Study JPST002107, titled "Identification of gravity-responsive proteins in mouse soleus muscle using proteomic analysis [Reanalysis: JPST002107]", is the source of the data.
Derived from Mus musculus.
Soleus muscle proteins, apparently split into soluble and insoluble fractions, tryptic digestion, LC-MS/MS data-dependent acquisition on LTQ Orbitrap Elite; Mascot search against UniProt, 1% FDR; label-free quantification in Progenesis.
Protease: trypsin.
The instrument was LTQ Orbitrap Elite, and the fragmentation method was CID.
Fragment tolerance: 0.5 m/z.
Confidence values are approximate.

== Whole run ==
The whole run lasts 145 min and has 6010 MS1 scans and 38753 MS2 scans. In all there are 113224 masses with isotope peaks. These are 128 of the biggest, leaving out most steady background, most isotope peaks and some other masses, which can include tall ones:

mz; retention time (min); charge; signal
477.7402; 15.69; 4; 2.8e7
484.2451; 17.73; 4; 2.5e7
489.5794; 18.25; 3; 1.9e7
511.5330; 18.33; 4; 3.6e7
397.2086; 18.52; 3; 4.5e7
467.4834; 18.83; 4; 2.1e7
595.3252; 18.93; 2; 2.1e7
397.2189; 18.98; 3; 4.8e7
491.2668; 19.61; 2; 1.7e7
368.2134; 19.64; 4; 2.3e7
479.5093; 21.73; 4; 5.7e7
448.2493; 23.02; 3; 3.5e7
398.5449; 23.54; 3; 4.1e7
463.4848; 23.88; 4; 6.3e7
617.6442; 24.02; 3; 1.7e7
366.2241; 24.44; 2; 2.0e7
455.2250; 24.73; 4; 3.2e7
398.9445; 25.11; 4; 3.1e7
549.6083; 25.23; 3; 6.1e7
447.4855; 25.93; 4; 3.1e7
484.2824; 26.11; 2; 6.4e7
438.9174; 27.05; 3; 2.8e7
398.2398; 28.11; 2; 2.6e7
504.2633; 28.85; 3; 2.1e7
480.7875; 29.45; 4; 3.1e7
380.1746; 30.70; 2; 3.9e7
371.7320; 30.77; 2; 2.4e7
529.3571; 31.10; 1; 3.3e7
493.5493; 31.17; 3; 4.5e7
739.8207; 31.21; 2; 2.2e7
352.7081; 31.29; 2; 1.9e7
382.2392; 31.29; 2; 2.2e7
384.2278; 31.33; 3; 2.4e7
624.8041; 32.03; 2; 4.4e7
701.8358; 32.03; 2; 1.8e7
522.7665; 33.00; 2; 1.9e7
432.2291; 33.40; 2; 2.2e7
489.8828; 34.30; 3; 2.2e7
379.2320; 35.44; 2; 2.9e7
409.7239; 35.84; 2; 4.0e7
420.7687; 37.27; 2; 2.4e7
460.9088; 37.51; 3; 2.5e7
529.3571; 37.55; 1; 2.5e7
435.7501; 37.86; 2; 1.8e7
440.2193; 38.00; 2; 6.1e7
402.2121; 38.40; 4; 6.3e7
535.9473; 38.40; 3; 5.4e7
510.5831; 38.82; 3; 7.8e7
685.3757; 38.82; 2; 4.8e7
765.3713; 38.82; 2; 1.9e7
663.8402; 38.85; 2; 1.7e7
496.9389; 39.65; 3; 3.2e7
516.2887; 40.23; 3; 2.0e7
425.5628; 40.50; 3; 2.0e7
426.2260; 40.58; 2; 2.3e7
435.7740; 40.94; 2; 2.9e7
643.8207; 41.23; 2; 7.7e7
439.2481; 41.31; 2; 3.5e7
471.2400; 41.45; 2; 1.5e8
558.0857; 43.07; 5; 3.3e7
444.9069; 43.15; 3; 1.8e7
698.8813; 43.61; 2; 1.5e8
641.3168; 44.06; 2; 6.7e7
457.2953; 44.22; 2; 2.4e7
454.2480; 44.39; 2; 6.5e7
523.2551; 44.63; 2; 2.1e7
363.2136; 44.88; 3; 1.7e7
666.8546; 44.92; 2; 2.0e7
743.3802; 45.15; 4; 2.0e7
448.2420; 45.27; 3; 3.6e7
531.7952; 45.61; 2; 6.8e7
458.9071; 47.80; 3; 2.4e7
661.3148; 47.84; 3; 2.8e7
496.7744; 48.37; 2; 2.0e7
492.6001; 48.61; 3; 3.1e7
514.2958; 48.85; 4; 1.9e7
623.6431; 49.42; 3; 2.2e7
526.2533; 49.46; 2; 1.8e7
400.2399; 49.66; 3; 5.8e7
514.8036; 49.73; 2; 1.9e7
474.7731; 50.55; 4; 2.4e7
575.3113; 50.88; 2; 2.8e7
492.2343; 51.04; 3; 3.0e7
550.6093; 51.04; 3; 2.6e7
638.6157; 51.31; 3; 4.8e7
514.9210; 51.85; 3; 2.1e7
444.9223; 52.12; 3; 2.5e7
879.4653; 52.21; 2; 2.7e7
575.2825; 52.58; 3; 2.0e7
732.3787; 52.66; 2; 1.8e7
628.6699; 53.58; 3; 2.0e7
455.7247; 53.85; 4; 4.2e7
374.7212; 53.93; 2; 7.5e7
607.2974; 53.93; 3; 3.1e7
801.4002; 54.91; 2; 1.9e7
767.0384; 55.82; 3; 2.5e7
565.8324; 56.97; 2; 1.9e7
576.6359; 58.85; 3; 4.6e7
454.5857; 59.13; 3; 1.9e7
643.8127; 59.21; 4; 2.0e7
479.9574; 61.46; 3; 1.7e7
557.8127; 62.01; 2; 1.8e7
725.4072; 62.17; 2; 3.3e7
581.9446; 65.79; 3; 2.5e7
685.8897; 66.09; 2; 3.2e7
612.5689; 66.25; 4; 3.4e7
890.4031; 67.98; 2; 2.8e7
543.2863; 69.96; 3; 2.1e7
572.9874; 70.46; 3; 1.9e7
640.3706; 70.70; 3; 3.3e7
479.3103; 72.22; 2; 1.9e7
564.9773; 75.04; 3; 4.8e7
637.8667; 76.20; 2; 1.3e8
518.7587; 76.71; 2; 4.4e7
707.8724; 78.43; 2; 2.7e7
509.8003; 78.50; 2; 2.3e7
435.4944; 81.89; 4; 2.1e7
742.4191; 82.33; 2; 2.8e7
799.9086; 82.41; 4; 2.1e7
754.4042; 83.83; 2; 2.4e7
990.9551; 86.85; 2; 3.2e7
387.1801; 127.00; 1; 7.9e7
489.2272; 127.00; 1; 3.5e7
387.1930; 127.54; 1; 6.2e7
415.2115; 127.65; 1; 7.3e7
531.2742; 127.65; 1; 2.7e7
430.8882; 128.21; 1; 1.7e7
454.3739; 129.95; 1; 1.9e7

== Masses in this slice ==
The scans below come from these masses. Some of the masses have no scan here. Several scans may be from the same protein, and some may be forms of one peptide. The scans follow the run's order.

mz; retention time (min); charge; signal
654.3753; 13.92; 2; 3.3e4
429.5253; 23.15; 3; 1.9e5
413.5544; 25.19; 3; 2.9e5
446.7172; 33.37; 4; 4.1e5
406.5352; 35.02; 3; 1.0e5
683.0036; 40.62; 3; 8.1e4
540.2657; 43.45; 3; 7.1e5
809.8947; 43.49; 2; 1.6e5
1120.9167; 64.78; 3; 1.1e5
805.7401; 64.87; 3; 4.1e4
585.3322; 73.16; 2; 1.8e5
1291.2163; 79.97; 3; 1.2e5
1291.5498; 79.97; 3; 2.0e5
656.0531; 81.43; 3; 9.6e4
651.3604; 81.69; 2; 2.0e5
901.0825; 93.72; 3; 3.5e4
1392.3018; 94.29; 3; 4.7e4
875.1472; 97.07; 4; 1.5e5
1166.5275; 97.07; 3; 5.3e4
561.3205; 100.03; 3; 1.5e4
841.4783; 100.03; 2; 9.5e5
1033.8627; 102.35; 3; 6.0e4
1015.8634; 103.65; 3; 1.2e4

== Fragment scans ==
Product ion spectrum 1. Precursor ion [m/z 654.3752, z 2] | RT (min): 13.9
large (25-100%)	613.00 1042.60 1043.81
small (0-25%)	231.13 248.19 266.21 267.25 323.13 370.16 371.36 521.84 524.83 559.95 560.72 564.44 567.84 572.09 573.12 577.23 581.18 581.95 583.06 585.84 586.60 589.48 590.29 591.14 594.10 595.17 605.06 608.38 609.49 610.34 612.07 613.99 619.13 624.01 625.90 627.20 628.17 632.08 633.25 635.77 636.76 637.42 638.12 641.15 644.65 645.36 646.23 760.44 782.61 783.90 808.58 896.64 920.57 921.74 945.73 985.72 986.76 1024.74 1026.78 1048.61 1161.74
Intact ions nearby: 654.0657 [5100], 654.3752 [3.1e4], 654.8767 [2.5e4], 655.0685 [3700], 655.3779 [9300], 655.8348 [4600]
Rank 1: HKPK(+57.02)ATAEQLK (0.60); alternatively HKPKATAE(+57.02)QLK (0.15); alternatively none of these (0.25)
The peaks do not settle the modification site.
Fragment assignments for the first candidate: 1042.60 is y9 | 585.84 is y10²⁺ | 266.21 is b2 | 521.84 is y9²⁺ | 645.36 is parent-H2O²⁺ | 248.19 is b2-H2O | 581.18 is b10²⁺ | 760.44 is y7 | 1048.61 is b9 | 920.57 is b8 | 1161.74 is b10 | 921.74 is b8 13C | 370.16 is y3-H2O

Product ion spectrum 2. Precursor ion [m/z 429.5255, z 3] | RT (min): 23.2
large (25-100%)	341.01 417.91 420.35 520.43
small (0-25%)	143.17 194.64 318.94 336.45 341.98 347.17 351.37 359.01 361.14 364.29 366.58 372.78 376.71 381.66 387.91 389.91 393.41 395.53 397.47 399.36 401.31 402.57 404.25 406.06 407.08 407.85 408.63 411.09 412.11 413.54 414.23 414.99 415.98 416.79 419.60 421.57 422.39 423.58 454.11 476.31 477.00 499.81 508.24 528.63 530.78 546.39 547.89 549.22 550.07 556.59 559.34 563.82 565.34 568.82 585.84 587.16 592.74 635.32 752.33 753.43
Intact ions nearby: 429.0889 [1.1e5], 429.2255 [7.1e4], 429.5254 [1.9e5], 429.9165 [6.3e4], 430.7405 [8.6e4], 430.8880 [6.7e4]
Rank 1: C(+57.02)SSMQKFGE(+57.02)R (0.45); alternatively C(+57.02)SSMQK(+57.02)FGER (0.25); alternatively C(+57.02)SSM(+57.02)QKFGER (0.05); alternatively none of these (0.25)
The peaks do not settle the modification site.
Fragment assignments for the first candidate: 520.43 is y8²⁺ | 477.00 is y7²⁺ | 563.82 is y9²⁺ | 411.09 is y6²⁺ | 361.14 is y2 | 565.34 is y4

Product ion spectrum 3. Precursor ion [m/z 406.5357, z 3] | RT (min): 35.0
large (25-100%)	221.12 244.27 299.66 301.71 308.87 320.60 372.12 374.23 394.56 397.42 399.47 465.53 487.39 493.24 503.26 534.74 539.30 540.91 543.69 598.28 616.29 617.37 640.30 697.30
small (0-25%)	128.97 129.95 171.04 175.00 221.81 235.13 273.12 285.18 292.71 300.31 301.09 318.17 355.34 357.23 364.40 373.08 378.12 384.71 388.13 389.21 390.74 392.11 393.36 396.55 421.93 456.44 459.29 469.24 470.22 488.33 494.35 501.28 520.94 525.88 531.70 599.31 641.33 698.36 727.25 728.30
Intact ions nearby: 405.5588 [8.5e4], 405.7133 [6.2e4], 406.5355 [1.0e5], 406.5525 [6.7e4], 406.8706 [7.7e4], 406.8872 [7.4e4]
Rank 1: MENQVLQEAR (0.55); alternatively none of these (0.45)
Fragment assignments: 616.29 is y5 | 543.69 is y9²⁺ | 503.26 is y4 or b4 | 301.71 is b5²⁺ | 308.87 is y5²⁺ | 617.37 is y5 13C | 357.23 is y3-H2O or b3-H2O | 175.00 is y1

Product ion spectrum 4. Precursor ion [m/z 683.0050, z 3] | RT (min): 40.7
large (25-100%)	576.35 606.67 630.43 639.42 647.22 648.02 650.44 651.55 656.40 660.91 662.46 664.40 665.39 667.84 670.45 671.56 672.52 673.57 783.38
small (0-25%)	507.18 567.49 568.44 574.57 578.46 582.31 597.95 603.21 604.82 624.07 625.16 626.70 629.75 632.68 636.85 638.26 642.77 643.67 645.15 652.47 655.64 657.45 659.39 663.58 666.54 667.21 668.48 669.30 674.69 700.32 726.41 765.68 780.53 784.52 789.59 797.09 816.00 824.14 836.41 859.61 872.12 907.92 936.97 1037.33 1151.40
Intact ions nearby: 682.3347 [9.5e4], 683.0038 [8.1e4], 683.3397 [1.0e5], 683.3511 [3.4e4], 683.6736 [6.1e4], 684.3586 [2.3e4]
Rank 1: (+57.02)-AGSRYEDSNNLGTSHLLR (0.30); alternatively AGSRYED(+57.02)SNNLGTSHLLR (0.20); alternatively AGSRYE(+57.02)DSNNLGTSHLLR (0.20); alternatively none of these (0.30)
The peaks do not settle the modification site.
Fragment assignments for the first candidate: 576.35 is b10²⁺ | 783.38 is y7 | 606.67 is y11²⁺ | 784.52 is y7 13C | 836.41 is b7 | 726.41 is y6 | 1037.33 is b9 | 936.97 is b17²⁺ | 1151.40 is b10 | 824.14 is b15²⁺

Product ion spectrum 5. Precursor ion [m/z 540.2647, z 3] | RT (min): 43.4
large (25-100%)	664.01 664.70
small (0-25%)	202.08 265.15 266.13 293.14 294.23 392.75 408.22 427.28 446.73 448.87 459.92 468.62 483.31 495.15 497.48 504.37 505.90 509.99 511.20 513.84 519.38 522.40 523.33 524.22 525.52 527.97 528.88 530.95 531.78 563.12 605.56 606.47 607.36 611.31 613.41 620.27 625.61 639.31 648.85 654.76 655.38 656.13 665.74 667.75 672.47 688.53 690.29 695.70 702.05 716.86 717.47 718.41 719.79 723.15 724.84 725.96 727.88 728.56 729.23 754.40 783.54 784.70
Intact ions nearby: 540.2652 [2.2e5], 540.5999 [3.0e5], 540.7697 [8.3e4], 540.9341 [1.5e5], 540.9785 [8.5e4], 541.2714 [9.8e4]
Rank 1: YEDSNNLGTSHLLR (0.99)
Fragment assignments: 664.01 is y12²⁺ | 265.15 is a2 | 293.14 is b2 | 728.56 is y13²⁺ | 606.47 is y11²⁺ | 448.87 is y8²⁺ | 783.54 is y7 | 408.22 is b3 | 784.70 is y7 13C

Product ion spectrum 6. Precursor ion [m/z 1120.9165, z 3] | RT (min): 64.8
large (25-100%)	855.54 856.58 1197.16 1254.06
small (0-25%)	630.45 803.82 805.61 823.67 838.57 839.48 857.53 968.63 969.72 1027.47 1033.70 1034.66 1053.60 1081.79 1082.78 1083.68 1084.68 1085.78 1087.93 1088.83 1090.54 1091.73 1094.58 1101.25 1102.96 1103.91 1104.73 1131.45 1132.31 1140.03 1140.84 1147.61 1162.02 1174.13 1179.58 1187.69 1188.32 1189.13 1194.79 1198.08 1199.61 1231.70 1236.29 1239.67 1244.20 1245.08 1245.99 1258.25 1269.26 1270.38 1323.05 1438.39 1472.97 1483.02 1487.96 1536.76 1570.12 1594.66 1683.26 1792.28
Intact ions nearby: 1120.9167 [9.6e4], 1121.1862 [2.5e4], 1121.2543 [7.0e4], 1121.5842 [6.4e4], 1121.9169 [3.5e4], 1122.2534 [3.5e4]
Rank 1: VIC(+57.02)ILSHPIKN(+0.98)TNDANSC(+57.02)QIIIPQNQVNR (0.45); alternatively VIC(+57.02)ILSHPIKNTN(+0.98)DANSC(+57.02)QIIIPQNQVNR (0.35); alternatively none of these (0.20)
The peaks do not settle the modification site.
Fragment assignments for the first candidate: 1254.06 is b22²⁺ | 855.54 is y7 | 856.58 is y7 13C | 1197.16 is b21²⁺ | 1245.08 is b22-H2O²⁺ or b22-NH3²⁺ | 968.63 is y8 | 1081.79 is y9 | 1188.32 is b21-H2O²⁺ | 1082.78 is y9 13C | 1033.70 is b9 | 969.72 is y8 13C | 1034.66 is b9 13C | 1140.84 is b20²⁺ | 838.57 is y7-NH3 | 823.67 is b7 | 1194.79 is y10 | 805.61 is b7-H2O | 1438.39 is y25²⁺ | 630.45 is y5 | 1483.02 is y12

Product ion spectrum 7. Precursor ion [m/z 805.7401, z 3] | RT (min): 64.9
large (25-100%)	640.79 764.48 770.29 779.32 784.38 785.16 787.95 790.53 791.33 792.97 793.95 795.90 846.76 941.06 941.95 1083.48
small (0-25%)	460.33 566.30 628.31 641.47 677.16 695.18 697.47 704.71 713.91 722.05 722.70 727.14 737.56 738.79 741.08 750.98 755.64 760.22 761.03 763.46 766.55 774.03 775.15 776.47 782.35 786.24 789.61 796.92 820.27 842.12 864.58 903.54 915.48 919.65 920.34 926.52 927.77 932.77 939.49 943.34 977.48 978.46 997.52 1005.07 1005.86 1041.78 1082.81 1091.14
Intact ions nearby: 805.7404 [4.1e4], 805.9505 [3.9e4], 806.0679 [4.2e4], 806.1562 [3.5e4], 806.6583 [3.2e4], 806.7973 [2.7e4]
Rank 1: no peptide assigned

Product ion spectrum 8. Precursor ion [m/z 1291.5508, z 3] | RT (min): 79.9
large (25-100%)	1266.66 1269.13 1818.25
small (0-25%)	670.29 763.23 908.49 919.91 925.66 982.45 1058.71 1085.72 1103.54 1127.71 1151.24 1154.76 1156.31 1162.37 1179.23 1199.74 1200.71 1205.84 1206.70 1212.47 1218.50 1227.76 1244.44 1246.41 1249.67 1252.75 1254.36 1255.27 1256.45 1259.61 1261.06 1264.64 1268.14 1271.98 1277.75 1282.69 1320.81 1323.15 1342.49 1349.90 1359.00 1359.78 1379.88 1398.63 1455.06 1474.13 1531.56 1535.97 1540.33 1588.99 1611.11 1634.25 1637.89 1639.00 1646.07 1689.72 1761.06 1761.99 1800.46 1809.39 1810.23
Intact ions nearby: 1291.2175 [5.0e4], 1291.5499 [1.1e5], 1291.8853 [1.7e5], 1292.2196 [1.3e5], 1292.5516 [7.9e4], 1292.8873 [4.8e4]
Rank 1: GFGSFRFPSGN(+0.98)QGGAGPSQGSGGGTGGSVYTEDNDDDLYG (0.20); alternatively GFGSFRFPSGNQGGAGPSQ(+0.98)GSGGGTGGSVYTEDNDDDLYG (0.10); alternatively GFGSFRFPSGNQ(+0.98)GGAGPSQGSGGGTGGSVYTEDNDDDLYG (0.05); alternatively none of these (0.65)
The peaks do not settle the modification site.
Fragment assignments for the first candidate: 1266.66 is b12-NH3 or b39³⁺ | 1818.25 is b38²⁺ | 1277.75 is b29²⁺ | 1359.00 is b30²⁺ | 1156.31 is y10 or b26²⁺ | 1761.06 is b37²⁺ | 1474.13 is b32²⁺ | 1127.71 is b25²⁺ | 1531.56 is b33²⁺

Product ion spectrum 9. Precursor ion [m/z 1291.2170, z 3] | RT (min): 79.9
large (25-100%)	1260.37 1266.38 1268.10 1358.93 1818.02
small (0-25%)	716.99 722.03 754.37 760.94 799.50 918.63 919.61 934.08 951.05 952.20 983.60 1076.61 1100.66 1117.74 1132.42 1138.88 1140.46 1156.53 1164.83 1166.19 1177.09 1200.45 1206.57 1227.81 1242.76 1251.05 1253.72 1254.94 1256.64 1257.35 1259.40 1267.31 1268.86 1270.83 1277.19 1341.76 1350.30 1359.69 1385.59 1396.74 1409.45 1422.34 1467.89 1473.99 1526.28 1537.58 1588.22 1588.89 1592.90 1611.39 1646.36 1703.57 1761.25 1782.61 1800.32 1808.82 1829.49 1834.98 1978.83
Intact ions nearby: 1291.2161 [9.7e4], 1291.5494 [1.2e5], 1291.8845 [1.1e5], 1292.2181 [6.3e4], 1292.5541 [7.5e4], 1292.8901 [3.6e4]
Rank 1: GFGSFRFPSGNQGGAGPSQGSGGGTGGSVYTEDNDDDLYG (0.90)
Fragment assignments: 1358.93 is b30²⁺ | 1268.10 is b29-H2O²⁺ | 1156.53 is y10 | 1227.81 is b28²⁺ | 1467.89 is b15 | 1473.99 is b32²⁺ | 1978.83 is y20 | 1703.57 is b36²⁺ or y16-NH3 | 1409.45 is b31²⁺ | 983.60 is b9 | 799.50 is b7 | 1396.74 is b14 | 1277.19 is b29²⁺ | 1588.22 is b34²⁺ | 1076.61 is b24²⁺

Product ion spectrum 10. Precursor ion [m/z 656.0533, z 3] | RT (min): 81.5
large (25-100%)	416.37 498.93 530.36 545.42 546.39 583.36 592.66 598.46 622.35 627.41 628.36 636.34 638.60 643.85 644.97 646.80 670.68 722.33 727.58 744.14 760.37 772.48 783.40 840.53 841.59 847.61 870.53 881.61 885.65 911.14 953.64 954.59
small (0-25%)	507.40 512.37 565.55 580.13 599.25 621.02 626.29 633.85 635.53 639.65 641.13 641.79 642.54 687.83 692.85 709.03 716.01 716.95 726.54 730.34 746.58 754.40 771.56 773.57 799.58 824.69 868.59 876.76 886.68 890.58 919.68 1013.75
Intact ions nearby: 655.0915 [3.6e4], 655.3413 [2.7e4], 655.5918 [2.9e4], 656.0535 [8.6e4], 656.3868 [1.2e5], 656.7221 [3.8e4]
Rank 1: REIIDVGGIQNLIELRK (0.99)
Fragment assignments: 840.53 is b8 | 627.41 is b5 | 670.68 is y12²⁺ | 841.59 is b8 13C | 545.42 is y4 | 885.65 is y7 | 953.64 is b9 | 416.37 is y3 | 598.46 is b11²⁺ | 592.66 is y10²⁺ | 954.59 is b9 13C | 771.56 is y6 | 726.54 is b6 | 868.59 is y7-NH3 | 1013.75 is y8 | 512.37 is b4 | 507.40 is y8²⁺ | 886.68 is y7 13C | 621.02 is y11²⁺

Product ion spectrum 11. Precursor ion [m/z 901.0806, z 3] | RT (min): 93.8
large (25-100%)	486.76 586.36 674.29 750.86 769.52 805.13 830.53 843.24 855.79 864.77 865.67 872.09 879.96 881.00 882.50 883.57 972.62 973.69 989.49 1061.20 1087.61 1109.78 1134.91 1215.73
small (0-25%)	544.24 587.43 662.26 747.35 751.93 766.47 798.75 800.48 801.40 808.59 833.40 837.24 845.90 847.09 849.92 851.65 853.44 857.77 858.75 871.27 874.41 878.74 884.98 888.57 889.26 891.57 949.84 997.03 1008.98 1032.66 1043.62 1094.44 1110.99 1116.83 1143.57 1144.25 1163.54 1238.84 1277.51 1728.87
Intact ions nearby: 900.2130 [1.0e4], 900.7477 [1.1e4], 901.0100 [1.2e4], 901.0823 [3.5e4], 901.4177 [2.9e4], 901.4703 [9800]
Rank 1: (+43.01)-MDSGFGSDFGGTGGGKLDPGAIMEQVK (0.30); alternatively none of these (0.70)
Fragment assignments: 1061.20 is y22²⁺ | 972.62 is y9 | 843.24 is y26³⁺ | 486.76 is y9²⁺ | 750.86 is y15²⁺ | 1134.91 is y23²⁺ | 973.69 is y9 13C | 989.49 is y20²⁺ | 1087.61 is y10 | 857.77 is y18²⁺ | 1032.66 is y21²⁺ | 1163.54 is y24²⁺ | 747.35 is y6 | 544.24 is y10²⁺ | 800.48 is y7-H2O

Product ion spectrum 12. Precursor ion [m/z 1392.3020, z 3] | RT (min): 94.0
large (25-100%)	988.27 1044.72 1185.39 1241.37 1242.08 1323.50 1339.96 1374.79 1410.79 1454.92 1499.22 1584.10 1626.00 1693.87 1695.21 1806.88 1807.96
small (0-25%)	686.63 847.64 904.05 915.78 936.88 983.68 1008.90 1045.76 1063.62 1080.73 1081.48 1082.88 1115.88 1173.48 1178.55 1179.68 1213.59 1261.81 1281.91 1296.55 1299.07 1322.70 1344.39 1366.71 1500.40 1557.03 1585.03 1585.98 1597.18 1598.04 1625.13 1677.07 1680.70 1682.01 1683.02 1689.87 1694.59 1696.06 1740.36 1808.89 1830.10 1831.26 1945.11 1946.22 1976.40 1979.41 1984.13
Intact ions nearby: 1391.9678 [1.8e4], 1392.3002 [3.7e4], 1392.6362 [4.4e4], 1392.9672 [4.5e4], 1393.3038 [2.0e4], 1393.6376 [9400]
Rank 1: AHC(+57.02)LSEVEHDTMPADLPAIAADFVEDQ(+0.98)EVC(+57.02)KNYAEAK (0.15); alternatively AHC(+57.02)LSEVEHDTMPADLPAIAADFVEDQEVC(+57.02)KN(+0.98)YAEAK (0.15); alternatively none of these (0.70)
The peaks do not settle the modification site.
Fragment assignments for the first candidate: 1185.39 is y21²⁺ | 1242.08 is y22²⁺ | 1693.87 is b15 | 1044.72 is y18²⁺ or b19²⁺ | 1807.96 is b16 13C | 1806.88 is b16 | 1499.22 is y27²⁺ | 988.27 is b18²⁺ | 1410.79 is b12 | 983.68 is y8 | 1178.55 is b10 | 1979.41 is b35²⁺ | 1689.87 is y30²⁺ | 1299.07 is y23²⁺ | 1115.88 is b21²⁺ | 1322.70 is y11-H2O | 847.64 is b15²⁺ | 1677.07 is b30²⁺ | 1597.18 is b29²⁺ | 1179.68 is b10 13C | 1984.13 is y35²⁺ | 1063.62 is b9 | 1296.55 is b24²⁺ | 1082.88 is y9 | 1557.03 is y28²⁺ | 904.05 is b16²⁺ | 1173.48 is b22²⁺

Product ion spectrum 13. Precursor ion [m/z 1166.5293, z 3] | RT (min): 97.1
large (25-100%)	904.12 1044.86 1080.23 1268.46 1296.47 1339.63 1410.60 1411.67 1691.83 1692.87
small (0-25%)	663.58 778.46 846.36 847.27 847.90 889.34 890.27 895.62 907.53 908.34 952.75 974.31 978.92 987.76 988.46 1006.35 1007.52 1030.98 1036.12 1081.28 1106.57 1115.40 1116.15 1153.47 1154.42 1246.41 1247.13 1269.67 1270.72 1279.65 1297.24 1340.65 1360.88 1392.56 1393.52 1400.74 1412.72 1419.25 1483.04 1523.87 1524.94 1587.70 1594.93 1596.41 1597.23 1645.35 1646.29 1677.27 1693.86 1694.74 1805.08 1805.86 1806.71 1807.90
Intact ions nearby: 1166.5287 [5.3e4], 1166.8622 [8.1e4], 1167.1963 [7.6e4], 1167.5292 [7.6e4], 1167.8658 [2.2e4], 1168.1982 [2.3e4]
Rank 1: AHC(+57.02)LSEVEHDTMPADLPAIAADFVEDQEVC(+57.02)K (0.99)
Fragment assignments: 1410.60 is y12 or b12 | 1044.86 is y19²⁺ or b19²⁺ | 904.12 is b16²⁺ | 1080.23 is b20²⁺ | 1296.47 is b24²⁺ | 1691.83 is y15 | 1339.63 is y11 | 1268.46 is y10 | 1692.87 is y15 13C | 847.27 is b15²⁺ | 907.53 is y7 or b25³⁺ | 1807.90 is b16 13C | 1153.47 is y9 | 1806.71 is b16 | 846.36 is y15²⁺ | 1596.41 is b29²⁺ | 1340.65 is y11 13C | 1006.35 is y8 | 1360.88 is b25²⁺ | 1115.40 is b21²⁺ | 1523.87 is y13 | 987.76 is b18²⁺ or y18-NH3²⁺ | 952.75 is b17²⁺ | 890.27 is y7-NH3 | 1106.57 is b21-H2O²⁺ | 1154.42 is y9 13C | 1594.93 is y14 | 1645.35 is y29²⁺ | 1524.94 is y13 13C | 889.34 is y7-H2O | 778.46 is y6 | 1805.08 is y16 | 1007.52 is y8 13C | 1279.65 is b11 | 1400.74 is y25²⁺ | 1246.41 is b23²⁺ | 978.92 is b18-H2O²⁺

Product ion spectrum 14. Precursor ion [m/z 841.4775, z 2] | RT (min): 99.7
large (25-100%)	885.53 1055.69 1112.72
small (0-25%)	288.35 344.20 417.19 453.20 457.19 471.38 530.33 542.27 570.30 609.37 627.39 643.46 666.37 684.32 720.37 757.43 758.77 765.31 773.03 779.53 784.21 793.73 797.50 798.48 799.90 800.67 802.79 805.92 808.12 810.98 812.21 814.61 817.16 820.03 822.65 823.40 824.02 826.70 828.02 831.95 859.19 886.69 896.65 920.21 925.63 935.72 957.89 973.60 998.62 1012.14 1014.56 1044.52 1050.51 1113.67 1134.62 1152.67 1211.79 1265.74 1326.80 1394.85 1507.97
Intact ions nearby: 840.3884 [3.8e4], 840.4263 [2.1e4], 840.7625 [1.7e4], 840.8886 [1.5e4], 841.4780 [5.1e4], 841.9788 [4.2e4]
Rank 1: EIIDVGGIQNLIELR (0.99)
Fragment assignments: 1112.72 is y10 | 885.53 is y7 | 1055.69 is y9 | 757.43 is y6 | 1113.67 is y10 13C | 570.30 is b5 | 720.37 is y13²⁺ | 417.19 is y3 | 530.33 is y4 | 797.50 is b8 | 1265.74 is b12 | 1152.67 is b11 | 1211.79 is y11 | 1326.80 is y12 | 779.53 is b8-H2O | 666.37 is b7-H2O | 627.39 is b6 | 288.35 is y2 | 453.20 is b4-H2O | 1507.97 is b14 | 542.27 is a5 | 643.46 is y5 | 471.38 is b4 | 998.62 is y8 | 798.48 is b8 13C | 1394.85 is b13 | 925.63 is b9 | 886.69 is y7 13C | 684.32 is b7 | 609.37 is b6-H2O | 1134.62 is b11-H2O

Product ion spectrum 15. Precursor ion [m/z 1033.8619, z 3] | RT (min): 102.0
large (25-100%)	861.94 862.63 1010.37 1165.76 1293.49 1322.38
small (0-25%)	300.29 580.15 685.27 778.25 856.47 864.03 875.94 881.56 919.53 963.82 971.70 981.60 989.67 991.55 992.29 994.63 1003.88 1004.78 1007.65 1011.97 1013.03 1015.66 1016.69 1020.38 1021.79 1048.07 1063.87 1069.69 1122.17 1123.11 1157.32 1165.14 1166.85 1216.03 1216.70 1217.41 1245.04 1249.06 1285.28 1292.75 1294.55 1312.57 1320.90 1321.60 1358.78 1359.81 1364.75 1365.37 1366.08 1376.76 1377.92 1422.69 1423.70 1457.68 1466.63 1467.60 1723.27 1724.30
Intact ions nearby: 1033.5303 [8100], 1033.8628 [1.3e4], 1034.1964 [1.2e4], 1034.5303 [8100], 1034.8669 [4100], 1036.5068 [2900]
Rank 1: APSDSGPGTSFLGSDPAWASN(+0.98)LFVPLPVRR (0.80); alternatively none of these (0.20)
Fragment assignments: 862.63 is y15²⁺ or y24³⁺ | 1293.49 is y24²⁺ | 1165.76 is y21²⁺ | 1010.37 is y29³⁺ | 992.29 is y18²⁺ | 1365.37 is y26²⁺ | 1466.63 is y28²⁺ | 1321.60 is y25²⁺ | 881.56 is y25³⁺ | 1122.17 is y20²⁺ | 1422.69 is y27²⁺ | 963.82 is y17²⁺

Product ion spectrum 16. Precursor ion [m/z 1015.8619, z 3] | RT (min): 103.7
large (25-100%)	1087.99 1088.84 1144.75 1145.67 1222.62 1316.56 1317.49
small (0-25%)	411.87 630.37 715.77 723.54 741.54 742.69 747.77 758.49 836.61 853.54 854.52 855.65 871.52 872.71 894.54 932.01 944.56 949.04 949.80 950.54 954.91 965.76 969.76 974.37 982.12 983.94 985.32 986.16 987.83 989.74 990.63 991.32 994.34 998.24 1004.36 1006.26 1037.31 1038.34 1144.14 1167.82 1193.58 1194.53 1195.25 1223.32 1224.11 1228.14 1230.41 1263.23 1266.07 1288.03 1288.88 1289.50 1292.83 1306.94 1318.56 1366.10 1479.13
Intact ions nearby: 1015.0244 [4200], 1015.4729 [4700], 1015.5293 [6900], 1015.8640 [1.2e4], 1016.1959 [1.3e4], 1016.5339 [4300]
Rank 1: SNLVGMGVIPLEYLPGETADSLGLTGRER at M+1 (0.90)
Fragment assignments: 1087.99 is y20²⁺ | 1222.62 is y23²⁺ | 1316.56 is y25²⁺ | 1144.14 is y21²⁺ | 1288.03 is y24²⁺ | 871.52 is b9 | 1366.10 is y26²⁺ | 854.52 is b9-NH3 | 836.61 is y16²⁺ | 853.54 is b9-H2O | 758.49 is b8 | 950.54 is b10-H2O | 855.65 is b9-NH3 13C | 872.71 is b9 13C

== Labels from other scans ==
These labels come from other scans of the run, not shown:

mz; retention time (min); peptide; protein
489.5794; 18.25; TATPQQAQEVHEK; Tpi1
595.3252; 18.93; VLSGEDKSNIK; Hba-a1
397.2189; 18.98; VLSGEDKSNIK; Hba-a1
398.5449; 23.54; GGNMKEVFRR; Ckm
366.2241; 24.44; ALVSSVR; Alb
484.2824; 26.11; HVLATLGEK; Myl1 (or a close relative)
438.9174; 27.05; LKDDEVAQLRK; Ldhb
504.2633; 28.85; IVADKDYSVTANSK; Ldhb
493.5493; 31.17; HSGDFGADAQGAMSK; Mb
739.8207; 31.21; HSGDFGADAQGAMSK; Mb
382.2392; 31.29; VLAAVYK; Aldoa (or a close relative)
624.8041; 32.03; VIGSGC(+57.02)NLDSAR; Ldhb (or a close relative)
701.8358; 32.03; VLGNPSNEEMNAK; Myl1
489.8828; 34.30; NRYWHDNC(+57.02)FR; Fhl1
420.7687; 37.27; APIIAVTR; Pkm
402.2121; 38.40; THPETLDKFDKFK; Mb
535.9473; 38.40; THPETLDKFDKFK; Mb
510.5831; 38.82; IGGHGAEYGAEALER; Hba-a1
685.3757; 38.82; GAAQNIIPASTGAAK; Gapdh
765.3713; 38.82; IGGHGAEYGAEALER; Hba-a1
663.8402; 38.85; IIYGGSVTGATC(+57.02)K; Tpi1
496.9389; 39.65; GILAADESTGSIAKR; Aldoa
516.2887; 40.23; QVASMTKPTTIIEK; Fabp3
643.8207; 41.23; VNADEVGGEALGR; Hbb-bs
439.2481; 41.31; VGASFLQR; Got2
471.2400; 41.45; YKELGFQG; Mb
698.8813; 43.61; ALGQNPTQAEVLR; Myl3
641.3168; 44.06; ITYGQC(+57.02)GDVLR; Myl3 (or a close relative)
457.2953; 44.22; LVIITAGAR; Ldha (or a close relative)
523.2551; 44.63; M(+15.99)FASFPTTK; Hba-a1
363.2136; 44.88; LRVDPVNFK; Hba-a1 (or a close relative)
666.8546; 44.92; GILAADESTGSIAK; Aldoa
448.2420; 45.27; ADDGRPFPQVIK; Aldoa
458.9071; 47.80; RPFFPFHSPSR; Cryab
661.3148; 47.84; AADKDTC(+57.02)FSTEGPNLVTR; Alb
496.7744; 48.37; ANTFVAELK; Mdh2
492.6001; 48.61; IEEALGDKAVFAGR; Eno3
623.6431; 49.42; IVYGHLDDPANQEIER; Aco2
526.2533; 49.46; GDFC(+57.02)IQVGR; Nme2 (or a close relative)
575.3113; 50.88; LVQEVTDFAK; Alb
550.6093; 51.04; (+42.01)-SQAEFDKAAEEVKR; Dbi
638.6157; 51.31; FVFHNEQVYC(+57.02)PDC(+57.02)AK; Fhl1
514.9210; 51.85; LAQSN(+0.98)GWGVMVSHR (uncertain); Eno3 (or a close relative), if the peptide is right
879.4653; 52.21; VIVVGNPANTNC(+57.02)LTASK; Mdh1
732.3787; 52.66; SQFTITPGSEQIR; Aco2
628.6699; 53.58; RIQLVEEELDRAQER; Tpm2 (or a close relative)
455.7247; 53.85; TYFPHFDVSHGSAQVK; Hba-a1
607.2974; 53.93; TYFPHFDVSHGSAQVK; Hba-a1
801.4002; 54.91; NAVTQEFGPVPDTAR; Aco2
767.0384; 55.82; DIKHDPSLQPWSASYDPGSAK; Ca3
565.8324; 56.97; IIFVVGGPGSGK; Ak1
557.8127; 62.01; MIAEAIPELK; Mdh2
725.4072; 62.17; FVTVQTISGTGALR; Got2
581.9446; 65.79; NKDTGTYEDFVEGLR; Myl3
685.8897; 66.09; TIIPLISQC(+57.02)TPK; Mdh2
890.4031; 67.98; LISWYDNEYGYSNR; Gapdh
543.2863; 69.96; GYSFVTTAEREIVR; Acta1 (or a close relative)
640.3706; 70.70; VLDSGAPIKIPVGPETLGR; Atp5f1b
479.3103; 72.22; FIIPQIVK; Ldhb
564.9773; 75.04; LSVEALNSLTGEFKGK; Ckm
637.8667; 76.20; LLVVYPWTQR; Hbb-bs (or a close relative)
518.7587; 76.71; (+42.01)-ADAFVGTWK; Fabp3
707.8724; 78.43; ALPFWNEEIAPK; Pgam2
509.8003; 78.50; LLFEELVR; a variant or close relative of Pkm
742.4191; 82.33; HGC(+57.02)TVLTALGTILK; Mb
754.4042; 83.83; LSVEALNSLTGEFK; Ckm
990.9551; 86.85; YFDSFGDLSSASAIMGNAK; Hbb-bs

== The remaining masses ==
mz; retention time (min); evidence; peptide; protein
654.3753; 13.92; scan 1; HKPK(+57.02)ATAEQLK (uncertain); Alb, if the peptide is right
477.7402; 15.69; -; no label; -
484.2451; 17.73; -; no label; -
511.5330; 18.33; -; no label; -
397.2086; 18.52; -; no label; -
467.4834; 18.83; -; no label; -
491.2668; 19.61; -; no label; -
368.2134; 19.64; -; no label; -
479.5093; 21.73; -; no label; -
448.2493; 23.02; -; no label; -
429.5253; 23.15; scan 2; C(+57.02)SSMQKFGE(+57.02)R (only a guess); Alb, if the peptide is right
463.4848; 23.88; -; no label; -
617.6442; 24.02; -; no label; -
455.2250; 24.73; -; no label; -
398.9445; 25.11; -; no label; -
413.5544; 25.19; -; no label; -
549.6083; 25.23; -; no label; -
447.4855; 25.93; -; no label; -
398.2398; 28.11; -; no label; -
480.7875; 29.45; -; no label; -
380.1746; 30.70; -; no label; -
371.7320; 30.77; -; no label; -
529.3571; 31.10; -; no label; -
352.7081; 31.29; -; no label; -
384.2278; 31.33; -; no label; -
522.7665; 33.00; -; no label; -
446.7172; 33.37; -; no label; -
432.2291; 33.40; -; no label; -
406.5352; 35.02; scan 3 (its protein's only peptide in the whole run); MENQVLQEAR (uncertain); Arfgef2, if the peptide is right (rests on one peptide)
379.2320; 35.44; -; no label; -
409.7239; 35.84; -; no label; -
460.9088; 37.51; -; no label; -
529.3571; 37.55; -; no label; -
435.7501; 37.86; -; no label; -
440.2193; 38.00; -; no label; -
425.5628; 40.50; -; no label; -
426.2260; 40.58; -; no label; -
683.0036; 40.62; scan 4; (+57.02)-AGSRYEDSNNLGTSHLLR (only a guess); Uqcrc2, if the peptide is right
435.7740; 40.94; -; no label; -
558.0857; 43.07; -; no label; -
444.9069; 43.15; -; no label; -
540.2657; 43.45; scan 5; YEDSNNLGTSHLLR; Uqcrc2
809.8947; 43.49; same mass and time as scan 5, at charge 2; YEDSNNLGTSHLLR; Uqcrc2
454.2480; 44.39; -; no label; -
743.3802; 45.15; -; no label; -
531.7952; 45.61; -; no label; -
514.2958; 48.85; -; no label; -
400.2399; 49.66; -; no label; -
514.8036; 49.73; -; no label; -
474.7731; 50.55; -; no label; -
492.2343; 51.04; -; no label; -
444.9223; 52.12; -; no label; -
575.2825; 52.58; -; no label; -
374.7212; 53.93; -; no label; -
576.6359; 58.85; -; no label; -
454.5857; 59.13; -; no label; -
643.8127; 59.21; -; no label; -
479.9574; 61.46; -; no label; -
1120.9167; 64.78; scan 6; VIC(+57.02)ILSHPIKN(+0.98)TNDANSC(+57.02)QIIIPQNQVNR (only a guess); Gdi2, if the peptide is right
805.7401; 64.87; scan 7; no label; -
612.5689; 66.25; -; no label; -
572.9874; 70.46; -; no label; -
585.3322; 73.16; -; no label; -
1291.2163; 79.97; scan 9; GFGSFRFPSGNQGGAGPSQGSGGGTGGSVYTEDNDDDLYG; Vcp
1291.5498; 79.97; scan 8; GFGSFRFPSGN(+0.98)QGGAGPSQGSGGGTGGSVYTEDNDDDLYG (only a guess); Vcp, if the peptide is right
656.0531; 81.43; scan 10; REIIDVGGIQNLIELRK; Ankrd2
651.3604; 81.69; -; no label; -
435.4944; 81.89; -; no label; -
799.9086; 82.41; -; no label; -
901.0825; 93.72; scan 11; (+43.01)-MDSGFGSDFGGTGGGKLDPGAIMEQVK (only a guess); Timm13, if the peptide is right
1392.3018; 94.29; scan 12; AHC(+57.02)LSEVEHDTMPADLPAIAADFVEDQ(+0.98)EVC(+57.02)KNYAEAK (only a guess); Alb, if the peptide is right
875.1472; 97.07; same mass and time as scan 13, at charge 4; AHC(+57.02)LSEVEHDTMPADLPAIAADFVEDQEVC(+57.02)K; Alb
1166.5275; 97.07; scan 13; AHC(+57.02)LSEVEHDTMPADLPAIAADFVEDQEVC(+57.02)K; Alb
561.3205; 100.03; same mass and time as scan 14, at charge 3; EIIDVGGIQNLIELR; Ankrd2
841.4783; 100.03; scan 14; EIIDVGGIQNLIELR; Ankrd2
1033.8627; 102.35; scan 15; APSDSGPGTSFLGSDPAWASN(+0.98)LFVPLPVRR (uncertain); Phyhd1, if the peptide is right
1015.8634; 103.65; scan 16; SNLVGMGVIPLEYLPGETADSLGLTGRER at M+1; Aco1
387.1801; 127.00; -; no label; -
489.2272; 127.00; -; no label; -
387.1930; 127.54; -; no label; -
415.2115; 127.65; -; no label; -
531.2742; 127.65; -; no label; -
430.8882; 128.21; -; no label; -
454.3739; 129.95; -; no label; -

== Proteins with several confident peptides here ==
- Scans 10 and 14: 2 peptides of Ankyrin repeat domain-containing protein 2 (Ankrd2, Q9WV06). These scans cover residues 73-89 of its 328 residues.